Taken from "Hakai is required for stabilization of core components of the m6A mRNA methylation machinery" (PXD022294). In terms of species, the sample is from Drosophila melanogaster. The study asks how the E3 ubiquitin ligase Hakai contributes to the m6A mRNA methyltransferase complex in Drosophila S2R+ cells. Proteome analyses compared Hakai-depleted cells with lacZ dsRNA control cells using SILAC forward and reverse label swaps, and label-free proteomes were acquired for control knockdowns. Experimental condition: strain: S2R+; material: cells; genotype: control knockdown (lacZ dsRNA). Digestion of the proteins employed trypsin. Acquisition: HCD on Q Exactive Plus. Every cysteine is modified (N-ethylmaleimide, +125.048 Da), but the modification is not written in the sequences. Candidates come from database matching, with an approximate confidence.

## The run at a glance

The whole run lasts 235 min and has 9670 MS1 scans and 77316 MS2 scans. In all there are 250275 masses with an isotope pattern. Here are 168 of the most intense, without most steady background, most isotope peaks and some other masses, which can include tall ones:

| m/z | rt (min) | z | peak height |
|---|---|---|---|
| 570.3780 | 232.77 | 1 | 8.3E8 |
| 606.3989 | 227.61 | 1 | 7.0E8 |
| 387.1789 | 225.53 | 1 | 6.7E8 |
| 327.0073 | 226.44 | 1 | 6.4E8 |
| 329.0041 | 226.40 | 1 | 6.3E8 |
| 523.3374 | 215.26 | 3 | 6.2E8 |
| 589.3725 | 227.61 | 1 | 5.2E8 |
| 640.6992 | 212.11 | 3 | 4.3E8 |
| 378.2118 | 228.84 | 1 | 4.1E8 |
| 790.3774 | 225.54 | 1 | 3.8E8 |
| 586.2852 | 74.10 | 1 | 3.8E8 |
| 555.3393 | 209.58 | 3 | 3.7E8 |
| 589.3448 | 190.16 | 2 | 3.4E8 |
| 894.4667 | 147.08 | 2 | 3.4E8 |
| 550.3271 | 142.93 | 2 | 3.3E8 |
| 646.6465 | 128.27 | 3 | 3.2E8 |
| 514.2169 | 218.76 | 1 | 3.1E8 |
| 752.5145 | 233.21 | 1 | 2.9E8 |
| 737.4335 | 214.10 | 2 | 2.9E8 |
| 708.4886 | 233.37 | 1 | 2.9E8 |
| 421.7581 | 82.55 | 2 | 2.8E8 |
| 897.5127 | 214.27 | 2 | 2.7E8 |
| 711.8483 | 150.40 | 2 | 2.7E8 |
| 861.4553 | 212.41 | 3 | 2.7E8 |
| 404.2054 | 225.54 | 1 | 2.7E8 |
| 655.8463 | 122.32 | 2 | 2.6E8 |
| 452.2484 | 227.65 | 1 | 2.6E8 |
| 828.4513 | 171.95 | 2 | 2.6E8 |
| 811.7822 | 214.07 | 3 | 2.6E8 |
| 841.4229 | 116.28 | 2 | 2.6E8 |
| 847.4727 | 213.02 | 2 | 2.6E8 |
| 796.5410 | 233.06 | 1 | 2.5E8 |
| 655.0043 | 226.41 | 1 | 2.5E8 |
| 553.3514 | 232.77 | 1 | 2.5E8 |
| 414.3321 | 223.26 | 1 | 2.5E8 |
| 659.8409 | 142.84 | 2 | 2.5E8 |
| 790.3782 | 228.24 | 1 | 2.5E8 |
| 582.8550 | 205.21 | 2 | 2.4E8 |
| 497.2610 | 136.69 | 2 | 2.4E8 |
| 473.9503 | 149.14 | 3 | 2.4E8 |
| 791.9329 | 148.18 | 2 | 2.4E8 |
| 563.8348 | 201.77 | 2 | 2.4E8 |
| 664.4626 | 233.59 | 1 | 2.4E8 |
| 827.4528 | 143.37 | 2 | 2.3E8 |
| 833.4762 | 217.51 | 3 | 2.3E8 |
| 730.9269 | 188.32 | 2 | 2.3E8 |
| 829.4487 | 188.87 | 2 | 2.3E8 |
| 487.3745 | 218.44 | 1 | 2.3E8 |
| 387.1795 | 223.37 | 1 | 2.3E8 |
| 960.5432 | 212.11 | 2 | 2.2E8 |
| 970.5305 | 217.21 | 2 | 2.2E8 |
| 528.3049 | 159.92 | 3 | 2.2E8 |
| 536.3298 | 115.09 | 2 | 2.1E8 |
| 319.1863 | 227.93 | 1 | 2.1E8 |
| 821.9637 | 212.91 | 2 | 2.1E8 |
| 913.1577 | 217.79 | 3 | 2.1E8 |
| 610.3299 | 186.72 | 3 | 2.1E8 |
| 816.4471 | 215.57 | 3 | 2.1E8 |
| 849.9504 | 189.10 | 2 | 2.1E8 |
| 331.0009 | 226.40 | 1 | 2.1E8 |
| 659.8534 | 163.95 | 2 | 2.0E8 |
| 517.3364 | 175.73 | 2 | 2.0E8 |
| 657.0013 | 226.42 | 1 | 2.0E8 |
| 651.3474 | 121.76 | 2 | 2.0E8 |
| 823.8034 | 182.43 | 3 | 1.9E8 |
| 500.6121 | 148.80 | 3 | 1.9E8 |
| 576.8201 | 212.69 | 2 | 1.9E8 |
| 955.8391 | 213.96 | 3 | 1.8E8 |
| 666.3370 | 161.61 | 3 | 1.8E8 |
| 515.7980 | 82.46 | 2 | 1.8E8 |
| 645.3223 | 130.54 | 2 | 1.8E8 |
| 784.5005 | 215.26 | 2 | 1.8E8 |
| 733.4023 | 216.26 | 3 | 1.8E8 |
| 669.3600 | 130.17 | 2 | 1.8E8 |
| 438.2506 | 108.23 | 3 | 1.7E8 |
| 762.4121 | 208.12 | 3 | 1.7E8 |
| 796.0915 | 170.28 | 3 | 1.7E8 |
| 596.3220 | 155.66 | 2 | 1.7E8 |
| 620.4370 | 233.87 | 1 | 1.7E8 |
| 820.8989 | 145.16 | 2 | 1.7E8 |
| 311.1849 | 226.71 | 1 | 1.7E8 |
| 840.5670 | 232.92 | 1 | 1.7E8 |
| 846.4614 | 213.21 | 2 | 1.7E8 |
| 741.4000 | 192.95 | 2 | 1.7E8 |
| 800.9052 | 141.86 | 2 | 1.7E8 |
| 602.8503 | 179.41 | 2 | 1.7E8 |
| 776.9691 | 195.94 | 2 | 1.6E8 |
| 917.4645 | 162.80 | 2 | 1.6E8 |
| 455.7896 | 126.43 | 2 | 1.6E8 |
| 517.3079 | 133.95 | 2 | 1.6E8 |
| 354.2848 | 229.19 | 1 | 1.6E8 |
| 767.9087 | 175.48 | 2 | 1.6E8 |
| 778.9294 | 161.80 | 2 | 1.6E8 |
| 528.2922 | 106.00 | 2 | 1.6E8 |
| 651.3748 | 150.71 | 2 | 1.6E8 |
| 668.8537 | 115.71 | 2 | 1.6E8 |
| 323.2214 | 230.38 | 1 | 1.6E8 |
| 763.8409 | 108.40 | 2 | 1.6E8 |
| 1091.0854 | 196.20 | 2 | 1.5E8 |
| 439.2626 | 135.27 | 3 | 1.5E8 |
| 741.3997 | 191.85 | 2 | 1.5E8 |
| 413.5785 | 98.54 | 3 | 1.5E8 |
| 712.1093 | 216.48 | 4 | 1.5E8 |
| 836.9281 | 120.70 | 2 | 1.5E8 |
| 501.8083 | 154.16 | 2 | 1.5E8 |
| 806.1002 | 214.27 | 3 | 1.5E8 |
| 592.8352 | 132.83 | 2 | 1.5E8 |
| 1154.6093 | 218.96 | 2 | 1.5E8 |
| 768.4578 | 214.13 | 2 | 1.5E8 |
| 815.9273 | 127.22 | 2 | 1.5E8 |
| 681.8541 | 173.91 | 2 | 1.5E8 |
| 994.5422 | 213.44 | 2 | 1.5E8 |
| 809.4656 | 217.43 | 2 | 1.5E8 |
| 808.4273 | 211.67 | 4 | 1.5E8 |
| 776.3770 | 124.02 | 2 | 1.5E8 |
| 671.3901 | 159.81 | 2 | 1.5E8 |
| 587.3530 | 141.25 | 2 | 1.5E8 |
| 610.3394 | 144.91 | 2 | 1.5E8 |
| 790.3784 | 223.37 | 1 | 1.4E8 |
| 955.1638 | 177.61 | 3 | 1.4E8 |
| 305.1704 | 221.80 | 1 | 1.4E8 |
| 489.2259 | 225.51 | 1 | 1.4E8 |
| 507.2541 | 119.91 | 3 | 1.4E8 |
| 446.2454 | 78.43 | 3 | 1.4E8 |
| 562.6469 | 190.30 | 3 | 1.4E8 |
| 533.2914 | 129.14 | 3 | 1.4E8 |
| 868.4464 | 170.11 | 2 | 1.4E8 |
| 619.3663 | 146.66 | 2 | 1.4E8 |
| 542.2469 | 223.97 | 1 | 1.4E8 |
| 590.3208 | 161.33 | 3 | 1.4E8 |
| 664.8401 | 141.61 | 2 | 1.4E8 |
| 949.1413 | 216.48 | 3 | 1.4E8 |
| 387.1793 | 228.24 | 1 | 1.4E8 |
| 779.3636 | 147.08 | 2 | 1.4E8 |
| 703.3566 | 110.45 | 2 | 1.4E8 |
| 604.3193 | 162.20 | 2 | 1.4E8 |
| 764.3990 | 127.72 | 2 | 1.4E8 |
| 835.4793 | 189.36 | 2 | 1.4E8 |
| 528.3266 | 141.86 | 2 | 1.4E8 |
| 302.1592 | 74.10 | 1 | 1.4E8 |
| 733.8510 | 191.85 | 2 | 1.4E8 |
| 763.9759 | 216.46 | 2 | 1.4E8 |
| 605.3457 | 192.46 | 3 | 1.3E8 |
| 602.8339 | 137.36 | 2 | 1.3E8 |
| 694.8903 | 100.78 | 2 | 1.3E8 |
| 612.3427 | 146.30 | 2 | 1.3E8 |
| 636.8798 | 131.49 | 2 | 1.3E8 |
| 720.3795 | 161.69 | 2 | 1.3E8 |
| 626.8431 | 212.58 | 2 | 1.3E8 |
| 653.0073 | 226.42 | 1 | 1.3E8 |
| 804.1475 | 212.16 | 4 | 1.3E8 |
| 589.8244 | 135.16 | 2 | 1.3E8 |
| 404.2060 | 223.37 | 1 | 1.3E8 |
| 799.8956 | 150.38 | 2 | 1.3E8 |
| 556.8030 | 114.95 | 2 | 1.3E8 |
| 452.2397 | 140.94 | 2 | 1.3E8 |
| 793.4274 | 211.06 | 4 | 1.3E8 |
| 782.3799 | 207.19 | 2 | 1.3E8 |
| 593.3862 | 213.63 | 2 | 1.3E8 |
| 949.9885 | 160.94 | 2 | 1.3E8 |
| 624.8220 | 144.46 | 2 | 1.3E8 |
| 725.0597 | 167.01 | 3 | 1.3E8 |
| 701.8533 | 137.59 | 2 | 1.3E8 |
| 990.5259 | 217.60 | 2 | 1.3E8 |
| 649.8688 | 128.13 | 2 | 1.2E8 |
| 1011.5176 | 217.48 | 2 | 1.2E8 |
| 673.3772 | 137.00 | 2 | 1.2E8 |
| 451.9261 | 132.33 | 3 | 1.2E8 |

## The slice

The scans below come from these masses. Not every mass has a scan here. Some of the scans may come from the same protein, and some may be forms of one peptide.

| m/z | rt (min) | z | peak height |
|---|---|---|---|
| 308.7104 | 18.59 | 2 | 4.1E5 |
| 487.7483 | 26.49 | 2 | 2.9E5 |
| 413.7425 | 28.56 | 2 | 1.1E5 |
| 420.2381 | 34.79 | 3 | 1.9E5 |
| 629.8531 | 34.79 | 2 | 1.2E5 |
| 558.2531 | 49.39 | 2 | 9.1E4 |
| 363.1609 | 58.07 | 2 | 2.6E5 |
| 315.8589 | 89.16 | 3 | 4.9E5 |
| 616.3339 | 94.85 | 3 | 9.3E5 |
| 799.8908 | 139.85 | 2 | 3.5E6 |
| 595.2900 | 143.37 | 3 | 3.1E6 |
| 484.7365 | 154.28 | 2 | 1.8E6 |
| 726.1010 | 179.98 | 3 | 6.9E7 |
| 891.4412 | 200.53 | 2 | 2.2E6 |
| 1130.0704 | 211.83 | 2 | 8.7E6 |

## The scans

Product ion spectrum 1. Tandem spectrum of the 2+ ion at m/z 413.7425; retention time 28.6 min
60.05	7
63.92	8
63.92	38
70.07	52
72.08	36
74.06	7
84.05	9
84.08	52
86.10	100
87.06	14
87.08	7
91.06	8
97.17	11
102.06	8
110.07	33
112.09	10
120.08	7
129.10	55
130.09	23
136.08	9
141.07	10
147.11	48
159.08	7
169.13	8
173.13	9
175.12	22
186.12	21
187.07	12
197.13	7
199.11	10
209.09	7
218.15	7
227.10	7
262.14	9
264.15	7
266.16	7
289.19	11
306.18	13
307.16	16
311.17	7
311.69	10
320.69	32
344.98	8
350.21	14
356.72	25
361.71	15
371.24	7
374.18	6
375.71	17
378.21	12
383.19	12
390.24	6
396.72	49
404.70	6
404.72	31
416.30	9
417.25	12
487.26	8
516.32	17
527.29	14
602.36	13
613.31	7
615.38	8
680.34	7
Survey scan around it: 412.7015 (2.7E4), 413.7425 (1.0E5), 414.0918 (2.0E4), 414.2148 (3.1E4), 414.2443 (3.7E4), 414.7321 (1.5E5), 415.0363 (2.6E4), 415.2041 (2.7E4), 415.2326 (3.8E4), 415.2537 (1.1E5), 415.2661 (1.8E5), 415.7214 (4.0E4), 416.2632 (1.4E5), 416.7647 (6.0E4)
What each peak is: 147.11: y1; 218.15: y2; 289.19: y3; 417.25: y4; 516.32: y5; 615.38: y6; 356.72: y7²⁺; 311.17: b3; 129.10: y1-H2O; 130.09: y1-NH3; 87.06: a1; 70.07: immonium P; 72.08: immonium V; 84.05: immonium Q-NH3; 84.08: immonium K-NH3
Candidate: NPVVQAAK (99%)

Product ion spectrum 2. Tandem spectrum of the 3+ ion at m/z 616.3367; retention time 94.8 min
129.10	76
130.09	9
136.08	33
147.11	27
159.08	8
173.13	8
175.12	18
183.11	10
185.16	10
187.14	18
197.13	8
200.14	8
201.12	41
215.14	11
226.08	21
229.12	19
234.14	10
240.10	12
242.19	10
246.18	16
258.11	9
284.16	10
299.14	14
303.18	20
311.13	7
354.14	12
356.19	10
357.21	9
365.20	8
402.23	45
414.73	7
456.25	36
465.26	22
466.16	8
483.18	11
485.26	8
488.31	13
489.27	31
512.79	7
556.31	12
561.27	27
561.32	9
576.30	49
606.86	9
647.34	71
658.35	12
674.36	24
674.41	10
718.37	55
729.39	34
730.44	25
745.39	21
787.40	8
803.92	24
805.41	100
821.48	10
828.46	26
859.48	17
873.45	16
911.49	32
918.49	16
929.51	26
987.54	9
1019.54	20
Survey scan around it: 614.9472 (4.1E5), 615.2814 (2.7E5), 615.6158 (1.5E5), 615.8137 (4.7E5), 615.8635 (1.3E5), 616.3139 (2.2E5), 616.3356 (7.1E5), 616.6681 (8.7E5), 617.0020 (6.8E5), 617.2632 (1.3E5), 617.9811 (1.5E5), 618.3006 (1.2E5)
What each peak is: 147.11: y1; 234.14: y2; 402.23: y4; 489.27: y5; 576.30: y6; 647.34: y7; 718.37: y8; 805.41: y9; 918.49: y10; 1019.54: y11; 658.35: b7; 729.39: b8; 365.20: b8²⁺; 828.46: b9; 414.73: b9²⁺; 929.51: b10; 465.26: b10²⁺; 129.10: y1-H2O; 130.09: y1-NH3; 787.40: y9-H2O; 356.19: b8-H2O²⁺; 911.49: b10-H2O; 456.25: b10-H2O²⁺; 512.79: b11-H2O²⁺; 556.31: b12-H2O²⁺; 159.08: int SA; 173.13: int LS-CO; 183.11: int LS-H2O; 187.14: int TL-CO; 197.13: int TL-H2O; 201.12: int LS; 215.14: int TL
Candidate: NKGGLSTAVTLSAASSPASK (99%)
Probable co-eluting peptide: DLEQALNASNR, charge 2, m/z 615.81; its peaks: 175.12: y1; 229.12: b2; 561.27: y5; 674.36: y6; 745.39: y7; 873.45: y8

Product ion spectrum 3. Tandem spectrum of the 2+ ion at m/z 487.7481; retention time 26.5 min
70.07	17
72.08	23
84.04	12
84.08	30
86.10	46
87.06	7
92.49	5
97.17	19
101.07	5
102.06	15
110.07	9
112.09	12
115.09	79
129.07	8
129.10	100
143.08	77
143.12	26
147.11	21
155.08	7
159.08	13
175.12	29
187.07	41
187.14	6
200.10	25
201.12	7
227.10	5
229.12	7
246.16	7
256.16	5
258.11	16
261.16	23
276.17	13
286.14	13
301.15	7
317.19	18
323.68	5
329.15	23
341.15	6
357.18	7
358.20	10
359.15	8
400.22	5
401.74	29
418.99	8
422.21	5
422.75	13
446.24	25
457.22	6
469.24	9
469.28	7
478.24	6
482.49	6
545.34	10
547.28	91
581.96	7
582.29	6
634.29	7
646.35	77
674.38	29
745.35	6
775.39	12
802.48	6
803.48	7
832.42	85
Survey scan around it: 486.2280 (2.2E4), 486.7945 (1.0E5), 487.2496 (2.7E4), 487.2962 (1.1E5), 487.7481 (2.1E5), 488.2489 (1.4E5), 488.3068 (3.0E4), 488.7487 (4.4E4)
What each peak is: 175.12: y1; 246.16: y2; 317.19: y3; 446.24: y4; 547.28: y5; 646.35: y6; 323.68: y6²⁺; 775.39: y7; 832.42: y8; 143.08: b2; 200.10: b3; 329.15: b4; 115.09: a2; 301.15: a4; 101.07: int AG-CO; 129.07: int AG; 159.08: int GE-CO; 187.07: int GE; 201.12: int VT; 229.12: int EV; 258.11: int AGE; 286.14: int GEV; 357.18: int AGEV; 72.08: immonium V; 84.04: immonium E-H2O; 102.06: immonium E; 112.09: immonium R-NH3
Candidate: AAGEVTEAAR (99%)

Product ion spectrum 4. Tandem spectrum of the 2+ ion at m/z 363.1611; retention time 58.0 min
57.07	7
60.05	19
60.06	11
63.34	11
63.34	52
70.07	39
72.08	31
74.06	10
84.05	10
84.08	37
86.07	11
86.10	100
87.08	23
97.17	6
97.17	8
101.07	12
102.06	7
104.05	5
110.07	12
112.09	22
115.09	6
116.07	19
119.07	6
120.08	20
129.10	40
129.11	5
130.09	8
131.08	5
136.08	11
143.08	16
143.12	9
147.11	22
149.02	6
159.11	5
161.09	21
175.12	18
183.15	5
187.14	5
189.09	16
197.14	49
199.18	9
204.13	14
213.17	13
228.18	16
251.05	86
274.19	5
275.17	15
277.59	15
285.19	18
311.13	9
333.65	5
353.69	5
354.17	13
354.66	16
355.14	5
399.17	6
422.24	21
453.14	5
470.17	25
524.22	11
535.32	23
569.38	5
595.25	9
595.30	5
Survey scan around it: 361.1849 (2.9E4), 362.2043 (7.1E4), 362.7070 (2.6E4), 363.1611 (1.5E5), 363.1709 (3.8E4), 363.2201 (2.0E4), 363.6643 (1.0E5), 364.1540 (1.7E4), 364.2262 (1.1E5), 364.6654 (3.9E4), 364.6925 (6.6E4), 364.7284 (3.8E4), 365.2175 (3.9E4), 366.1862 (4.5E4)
What each peak is: none made
Candidate: not identified

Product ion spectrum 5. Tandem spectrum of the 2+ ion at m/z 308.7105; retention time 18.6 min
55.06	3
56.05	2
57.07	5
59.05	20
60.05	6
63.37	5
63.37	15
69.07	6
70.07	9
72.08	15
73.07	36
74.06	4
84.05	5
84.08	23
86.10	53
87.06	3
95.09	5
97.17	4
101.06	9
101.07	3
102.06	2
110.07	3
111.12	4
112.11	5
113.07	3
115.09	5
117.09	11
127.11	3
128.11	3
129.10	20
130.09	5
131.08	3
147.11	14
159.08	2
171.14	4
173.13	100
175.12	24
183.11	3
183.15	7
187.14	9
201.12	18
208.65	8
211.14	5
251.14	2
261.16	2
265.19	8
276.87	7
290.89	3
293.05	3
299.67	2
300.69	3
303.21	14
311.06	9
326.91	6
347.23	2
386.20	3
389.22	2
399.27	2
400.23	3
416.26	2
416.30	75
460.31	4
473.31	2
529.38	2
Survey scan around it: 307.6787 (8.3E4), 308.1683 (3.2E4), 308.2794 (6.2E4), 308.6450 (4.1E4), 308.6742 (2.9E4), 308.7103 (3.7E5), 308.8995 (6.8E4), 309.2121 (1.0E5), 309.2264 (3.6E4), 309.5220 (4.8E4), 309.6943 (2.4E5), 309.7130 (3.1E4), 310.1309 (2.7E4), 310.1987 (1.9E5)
What each peak is: none made
Candidate: none found

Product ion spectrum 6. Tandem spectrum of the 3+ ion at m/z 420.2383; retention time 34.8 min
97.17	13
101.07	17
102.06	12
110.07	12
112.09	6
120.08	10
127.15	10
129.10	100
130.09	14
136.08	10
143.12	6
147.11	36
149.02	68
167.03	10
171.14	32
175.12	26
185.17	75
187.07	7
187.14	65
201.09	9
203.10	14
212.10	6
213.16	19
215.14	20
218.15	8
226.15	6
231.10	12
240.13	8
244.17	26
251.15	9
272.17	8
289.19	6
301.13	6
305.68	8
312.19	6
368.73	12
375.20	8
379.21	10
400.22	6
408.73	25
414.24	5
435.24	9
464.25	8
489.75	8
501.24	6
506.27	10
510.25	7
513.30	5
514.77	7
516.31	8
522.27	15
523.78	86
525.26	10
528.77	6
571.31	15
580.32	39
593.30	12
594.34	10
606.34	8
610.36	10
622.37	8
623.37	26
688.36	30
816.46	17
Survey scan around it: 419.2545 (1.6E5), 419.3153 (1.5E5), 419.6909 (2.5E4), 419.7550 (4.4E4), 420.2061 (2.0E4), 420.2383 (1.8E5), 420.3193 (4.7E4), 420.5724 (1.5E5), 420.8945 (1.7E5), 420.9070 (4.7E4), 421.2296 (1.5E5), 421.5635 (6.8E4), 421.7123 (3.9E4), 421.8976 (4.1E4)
What each peak is: 147.11: y1; 218.15: y2; 289.19: y3; 516.31: y5; 688.36: y7; 816.46: y8; 408.73: y8²⁺; 523.78: y10²⁺; 580.32: y11²⁺; 213.16: b2; 129.10: y1-H2O; 130.09: y1-NH3; 400.22: y4-NH3; 464.25: y9-H2O²⁺; 514.77: y10-H2O²⁺; 571.31: y11-H2O²⁺; 610.36: b6-H2O; 305.68: b6-H2O²⁺; 185.17: a2; 414.24: p-H2O³⁺; 101.07: immonium Q; 102.06: immonium E
Candidate: VLTEKGDVQAAK (99%)

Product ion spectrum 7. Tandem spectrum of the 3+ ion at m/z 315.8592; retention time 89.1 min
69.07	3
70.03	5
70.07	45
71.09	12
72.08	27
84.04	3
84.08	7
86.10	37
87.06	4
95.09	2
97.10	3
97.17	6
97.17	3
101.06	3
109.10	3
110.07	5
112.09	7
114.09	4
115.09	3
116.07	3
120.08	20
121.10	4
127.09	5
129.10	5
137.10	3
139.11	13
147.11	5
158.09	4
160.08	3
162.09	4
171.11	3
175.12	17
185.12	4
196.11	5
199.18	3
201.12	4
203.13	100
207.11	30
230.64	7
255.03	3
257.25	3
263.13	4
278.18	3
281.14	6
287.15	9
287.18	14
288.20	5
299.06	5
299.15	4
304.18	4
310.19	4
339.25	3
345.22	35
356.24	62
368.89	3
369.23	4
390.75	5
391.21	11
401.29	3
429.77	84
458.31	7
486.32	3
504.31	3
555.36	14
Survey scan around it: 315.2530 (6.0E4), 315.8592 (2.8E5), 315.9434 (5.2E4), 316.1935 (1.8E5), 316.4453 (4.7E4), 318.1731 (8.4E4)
What each peak is: 175.12: y1; 288.20: y2; 345.22: y3; 458.31: y4; 555.36: y5; 278.18: y5²⁺; 356.24: y6²⁺; 429.77: y7²⁺; 391.21: b3; 196.11: b3²⁺; 158.09: y1-NH3; 207.11: a2; 171.11: int LG; 304.18: int FR; 70.07: immonium P; 86.10: immonium L/I; 112.09: immonium R-NH3; 120.08: immonium F
Candidate: SFRPLGLR (99%)

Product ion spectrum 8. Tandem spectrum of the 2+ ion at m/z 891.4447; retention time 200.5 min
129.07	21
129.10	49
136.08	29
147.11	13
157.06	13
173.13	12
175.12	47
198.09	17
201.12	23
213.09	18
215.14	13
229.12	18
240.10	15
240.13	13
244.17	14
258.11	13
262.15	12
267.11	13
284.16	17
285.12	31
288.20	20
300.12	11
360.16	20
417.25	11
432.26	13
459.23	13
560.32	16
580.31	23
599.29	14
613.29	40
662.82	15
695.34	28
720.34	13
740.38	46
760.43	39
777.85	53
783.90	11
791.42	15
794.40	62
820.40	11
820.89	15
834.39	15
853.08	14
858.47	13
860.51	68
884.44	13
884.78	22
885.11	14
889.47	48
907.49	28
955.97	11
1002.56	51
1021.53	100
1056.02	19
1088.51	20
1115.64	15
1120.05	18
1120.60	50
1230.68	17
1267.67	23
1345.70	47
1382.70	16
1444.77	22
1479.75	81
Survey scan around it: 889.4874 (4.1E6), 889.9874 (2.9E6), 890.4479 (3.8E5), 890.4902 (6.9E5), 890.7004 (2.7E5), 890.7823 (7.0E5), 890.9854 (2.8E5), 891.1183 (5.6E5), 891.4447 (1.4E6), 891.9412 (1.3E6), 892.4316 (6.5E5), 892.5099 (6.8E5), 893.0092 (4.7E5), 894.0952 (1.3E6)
What each peak is: 175.12: y1; 288.20: y2; 417.25: y3; 580.31: y4; 695.34: y5; 794.40: y6; 907.49: y7; 1021.53: y8; 1120.60: y9; 1267.67: y10; 1382.70: y11; 1479.75: y12; 740.38: y12²⁺; 783.90: y13²⁺; 129.07: b2; 889.47: y7-H2O; 198.09: b3-H2O; 285.12: b4-H2O; 213.09: int PD; 300.12: int SPD; 360.16: int PDF; 459.23: int PDFV; 136.08: immonium Y
Candidate: GASSPDFVNIVDYELR (90%)

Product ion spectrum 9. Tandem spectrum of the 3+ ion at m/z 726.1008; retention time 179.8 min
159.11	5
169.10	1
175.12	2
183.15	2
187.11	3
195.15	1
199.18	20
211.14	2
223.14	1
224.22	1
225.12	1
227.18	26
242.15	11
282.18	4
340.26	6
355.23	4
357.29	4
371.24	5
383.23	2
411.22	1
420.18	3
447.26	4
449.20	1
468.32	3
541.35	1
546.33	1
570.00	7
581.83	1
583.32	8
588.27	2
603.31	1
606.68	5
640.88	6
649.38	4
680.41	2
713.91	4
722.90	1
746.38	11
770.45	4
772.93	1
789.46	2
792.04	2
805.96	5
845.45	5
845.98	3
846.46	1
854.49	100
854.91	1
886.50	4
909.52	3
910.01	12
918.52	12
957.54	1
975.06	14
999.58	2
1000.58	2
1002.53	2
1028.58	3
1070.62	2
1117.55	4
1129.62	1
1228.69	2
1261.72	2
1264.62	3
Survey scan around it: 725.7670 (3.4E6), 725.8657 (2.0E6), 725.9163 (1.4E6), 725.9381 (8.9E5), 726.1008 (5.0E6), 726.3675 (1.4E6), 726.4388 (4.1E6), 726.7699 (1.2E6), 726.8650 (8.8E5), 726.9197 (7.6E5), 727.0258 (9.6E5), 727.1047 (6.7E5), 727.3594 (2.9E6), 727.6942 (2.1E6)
What each peak is: none made
Candidate: no peptide assigned

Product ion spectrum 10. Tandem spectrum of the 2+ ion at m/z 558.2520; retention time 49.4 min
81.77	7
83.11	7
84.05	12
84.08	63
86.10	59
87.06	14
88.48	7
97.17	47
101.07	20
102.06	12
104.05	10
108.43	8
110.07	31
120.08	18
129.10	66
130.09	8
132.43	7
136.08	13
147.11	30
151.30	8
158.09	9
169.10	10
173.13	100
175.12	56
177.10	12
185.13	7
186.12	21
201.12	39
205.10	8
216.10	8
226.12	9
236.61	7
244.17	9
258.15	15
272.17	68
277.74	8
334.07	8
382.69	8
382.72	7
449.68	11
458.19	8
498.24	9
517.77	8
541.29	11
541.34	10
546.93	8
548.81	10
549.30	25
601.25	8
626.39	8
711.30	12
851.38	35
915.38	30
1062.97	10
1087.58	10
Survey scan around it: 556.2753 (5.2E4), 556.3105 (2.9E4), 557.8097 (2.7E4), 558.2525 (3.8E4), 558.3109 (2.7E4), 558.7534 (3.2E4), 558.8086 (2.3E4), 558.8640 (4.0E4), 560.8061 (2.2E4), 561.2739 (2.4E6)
What each peak is: 175.12: y1; 711.30: y5; 915.38: y7; 458.19: y7²⁺; 201.12: b2; 258.15: b3; 158.09: y1-NH3; 851.38: y7-CH4SO; 449.68: y7-NH3²⁺; 173.13: a2; 84.05: immonium Q-NH3; 87.06: immonium N; 101.07: immonium Q; 104.05: immonium M; 120.08: immonium F
Candidate: TVGFNM(ox)QM(ox)R (45%)

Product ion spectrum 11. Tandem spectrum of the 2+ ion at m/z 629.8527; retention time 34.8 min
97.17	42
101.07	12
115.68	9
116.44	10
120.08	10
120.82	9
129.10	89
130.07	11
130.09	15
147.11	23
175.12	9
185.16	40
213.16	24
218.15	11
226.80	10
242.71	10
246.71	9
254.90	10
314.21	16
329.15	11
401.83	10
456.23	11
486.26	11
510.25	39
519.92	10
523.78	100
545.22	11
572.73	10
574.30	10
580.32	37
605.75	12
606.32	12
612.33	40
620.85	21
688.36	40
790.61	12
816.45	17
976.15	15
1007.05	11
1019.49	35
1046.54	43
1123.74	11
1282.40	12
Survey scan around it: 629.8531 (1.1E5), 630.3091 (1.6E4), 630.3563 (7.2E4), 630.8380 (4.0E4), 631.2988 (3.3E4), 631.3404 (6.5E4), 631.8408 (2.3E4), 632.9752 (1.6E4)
Same neutral mass as scan 6, at another charge and at about the same time. The peaks in common include scan 6's b2, y1, y2, y7, y8, y10²⁺ and y11²⁺.
What each peak is: 147.11: y1; 218.15: y2; 688.36: y7; 816.45: y8; 1046.54: y10; 523.78: y10²⁺; 580.32: y11²⁺; 213.16: b2; 314.21: b3; 129.10: y1-H2O; 130.09: y1-NH3; 185.16: a2; 620.85: p-H2O²⁺; 101.07: immonium Q
Candidate: VLTEKGDVQAAK (99%)

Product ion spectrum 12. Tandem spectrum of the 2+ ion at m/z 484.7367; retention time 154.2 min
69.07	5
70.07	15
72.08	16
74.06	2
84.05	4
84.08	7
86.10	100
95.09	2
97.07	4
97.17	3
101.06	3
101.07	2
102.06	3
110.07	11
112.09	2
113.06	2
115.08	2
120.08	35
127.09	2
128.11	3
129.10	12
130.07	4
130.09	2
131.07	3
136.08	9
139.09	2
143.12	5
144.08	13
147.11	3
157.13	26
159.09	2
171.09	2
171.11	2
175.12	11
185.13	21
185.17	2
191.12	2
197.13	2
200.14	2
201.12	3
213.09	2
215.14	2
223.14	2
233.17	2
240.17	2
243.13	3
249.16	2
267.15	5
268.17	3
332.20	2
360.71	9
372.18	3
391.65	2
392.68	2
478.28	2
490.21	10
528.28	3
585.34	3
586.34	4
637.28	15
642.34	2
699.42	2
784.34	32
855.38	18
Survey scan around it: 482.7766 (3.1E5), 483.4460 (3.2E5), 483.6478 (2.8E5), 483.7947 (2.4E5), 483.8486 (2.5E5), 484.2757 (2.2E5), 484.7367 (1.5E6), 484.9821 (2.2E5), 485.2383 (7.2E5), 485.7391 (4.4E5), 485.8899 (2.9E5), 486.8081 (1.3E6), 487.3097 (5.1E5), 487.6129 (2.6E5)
What each peak is: 175.12: y1; 490.21: y3; 637.28: y4; 784.34: y5; 392.68: y5²⁺; 855.38: y6; 185.13: b2; 332.20: b3; 157.13: a2; 86.10: immonium L/I; 112.09: immonium R-NH3; 120.08: immonium F
Candidate: IAFFSCR (99%)

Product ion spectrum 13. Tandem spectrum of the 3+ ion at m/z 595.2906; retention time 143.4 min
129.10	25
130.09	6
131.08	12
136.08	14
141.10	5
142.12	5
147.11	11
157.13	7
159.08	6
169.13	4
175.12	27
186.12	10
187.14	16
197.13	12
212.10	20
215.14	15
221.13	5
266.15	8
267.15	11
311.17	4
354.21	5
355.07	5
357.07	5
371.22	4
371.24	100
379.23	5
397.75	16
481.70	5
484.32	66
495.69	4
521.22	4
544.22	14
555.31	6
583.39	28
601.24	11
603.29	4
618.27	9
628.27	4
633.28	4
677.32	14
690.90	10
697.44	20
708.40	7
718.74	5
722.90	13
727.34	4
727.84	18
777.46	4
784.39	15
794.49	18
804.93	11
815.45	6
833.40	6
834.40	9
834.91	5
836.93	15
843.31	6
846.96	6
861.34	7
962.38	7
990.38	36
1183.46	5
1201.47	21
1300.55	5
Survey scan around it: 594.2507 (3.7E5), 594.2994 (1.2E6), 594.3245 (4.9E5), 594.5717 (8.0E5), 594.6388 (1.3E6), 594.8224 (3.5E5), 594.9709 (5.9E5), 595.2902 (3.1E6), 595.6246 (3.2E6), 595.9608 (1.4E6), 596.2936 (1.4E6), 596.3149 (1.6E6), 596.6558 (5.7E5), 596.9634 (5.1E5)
What each peak is: 175.12: y1; 371.24: y3; 186.12: y3²⁺; 484.32: y4; 583.39: y5; 697.44: y6; 794.49: y7; 397.75: y7²⁺; 633.28: b5; 861.34: b6; 990.38: b7; 495.69: b7²⁺; 544.22: b8²⁺; 1201.47: b9; 601.24: b9²⁺; 1300.55: b10; 354.21: y3-NH3; 777.46: y7-NH3; 1183.46: b9-H2O; 267.15: a2; 962.38: a7; 169.13: int PV-CO; 197.13: int PV; 212.10: int PN; 311.17: int PNV
Candidate: FFNHSCEPNVLPVR (99%)

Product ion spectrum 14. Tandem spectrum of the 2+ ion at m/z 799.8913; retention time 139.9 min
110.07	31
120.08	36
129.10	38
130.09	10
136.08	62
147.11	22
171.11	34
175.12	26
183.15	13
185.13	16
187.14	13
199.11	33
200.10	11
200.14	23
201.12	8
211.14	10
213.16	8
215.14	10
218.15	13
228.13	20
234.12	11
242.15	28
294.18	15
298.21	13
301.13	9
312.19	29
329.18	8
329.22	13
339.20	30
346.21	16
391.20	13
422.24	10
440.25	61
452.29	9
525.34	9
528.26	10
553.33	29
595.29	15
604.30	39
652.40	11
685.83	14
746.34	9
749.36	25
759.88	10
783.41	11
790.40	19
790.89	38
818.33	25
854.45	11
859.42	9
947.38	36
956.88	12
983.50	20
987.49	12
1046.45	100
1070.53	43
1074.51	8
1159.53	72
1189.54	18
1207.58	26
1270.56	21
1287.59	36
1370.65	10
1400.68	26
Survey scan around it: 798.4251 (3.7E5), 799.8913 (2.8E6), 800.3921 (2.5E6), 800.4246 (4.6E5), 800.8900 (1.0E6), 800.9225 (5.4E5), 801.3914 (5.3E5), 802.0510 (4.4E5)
What each peak is: 147.11: y1; 218.15: y2; 346.21: y3; 818.33: y6; 947.38: y7; 1046.45: y8; 1159.53: y9; 1287.59: y10; 1400.68: y11; 749.36: y12²⁺; 199.11: b2; 312.19: b3; 440.25: b4; 553.33: b5; 652.40: b6; 129.10: y1-H2O; 130.09: y1-NH3; 200.14: y2-H2O; 201.12: y2-NH3; 329.18: y3-NH3; 1270.56: y10-NH3; 294.18: b3-H2O; 422.24: b4-H2O; 171.11: a2; 525.34: a5; 790.89: p-H2O²⁺; 183.15: int PL-CO; 200.10: int QA; 211.14: int PL; 213.16: int IV; 242.15: int LQ; 339.20: int PLQ; 452.29: int PLQI
Candidate: TPLQIVECEDQAK (99%)

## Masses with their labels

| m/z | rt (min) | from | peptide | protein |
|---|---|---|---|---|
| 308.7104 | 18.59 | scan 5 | unlabelled | - |
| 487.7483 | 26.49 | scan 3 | AAGEVTEAAR | G9a |
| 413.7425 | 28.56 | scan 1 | NPVVQAAK | G9a |
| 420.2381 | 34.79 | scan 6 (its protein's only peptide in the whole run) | VLTEKGDVQAAK | su(f) (rests on one peptide) |
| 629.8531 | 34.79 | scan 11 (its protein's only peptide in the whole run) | VLTEKGDVQAAK | su(f) (rests on one peptide) |
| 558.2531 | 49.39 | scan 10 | TVGFNM(ox)QM(ox)R (only a guess) | G9a, if the peptide is right |
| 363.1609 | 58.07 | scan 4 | unlabelled | - |
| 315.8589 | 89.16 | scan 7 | SFRPLGLR | G9a |
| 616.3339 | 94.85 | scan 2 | NKGGLSTAVTLSAASSPASK | G9a |
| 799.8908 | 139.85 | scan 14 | TPLQIVECEDQAK | G9a |
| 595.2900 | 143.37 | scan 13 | FFNHSCEPNVLPVR | G9a |
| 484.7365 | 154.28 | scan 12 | IAFFSCR | G9a |
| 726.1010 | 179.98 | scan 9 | unlabelled | - |
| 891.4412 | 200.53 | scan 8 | GASSPDFVNIVDYELR | G9a |
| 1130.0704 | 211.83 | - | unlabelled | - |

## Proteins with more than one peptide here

- Scans 1, 2, 3, 7, 8, 12, 13 and 14: 8 peptides of G9a, isoform B (G9a, M9PGH7). These scans cover residues 721-728, 737-746, 978-997, 1109-1124, 1345-1352, 1483-1495, 1553-1566 and 1579-1585 of its 1657 residues. Scan 10 may belong here too.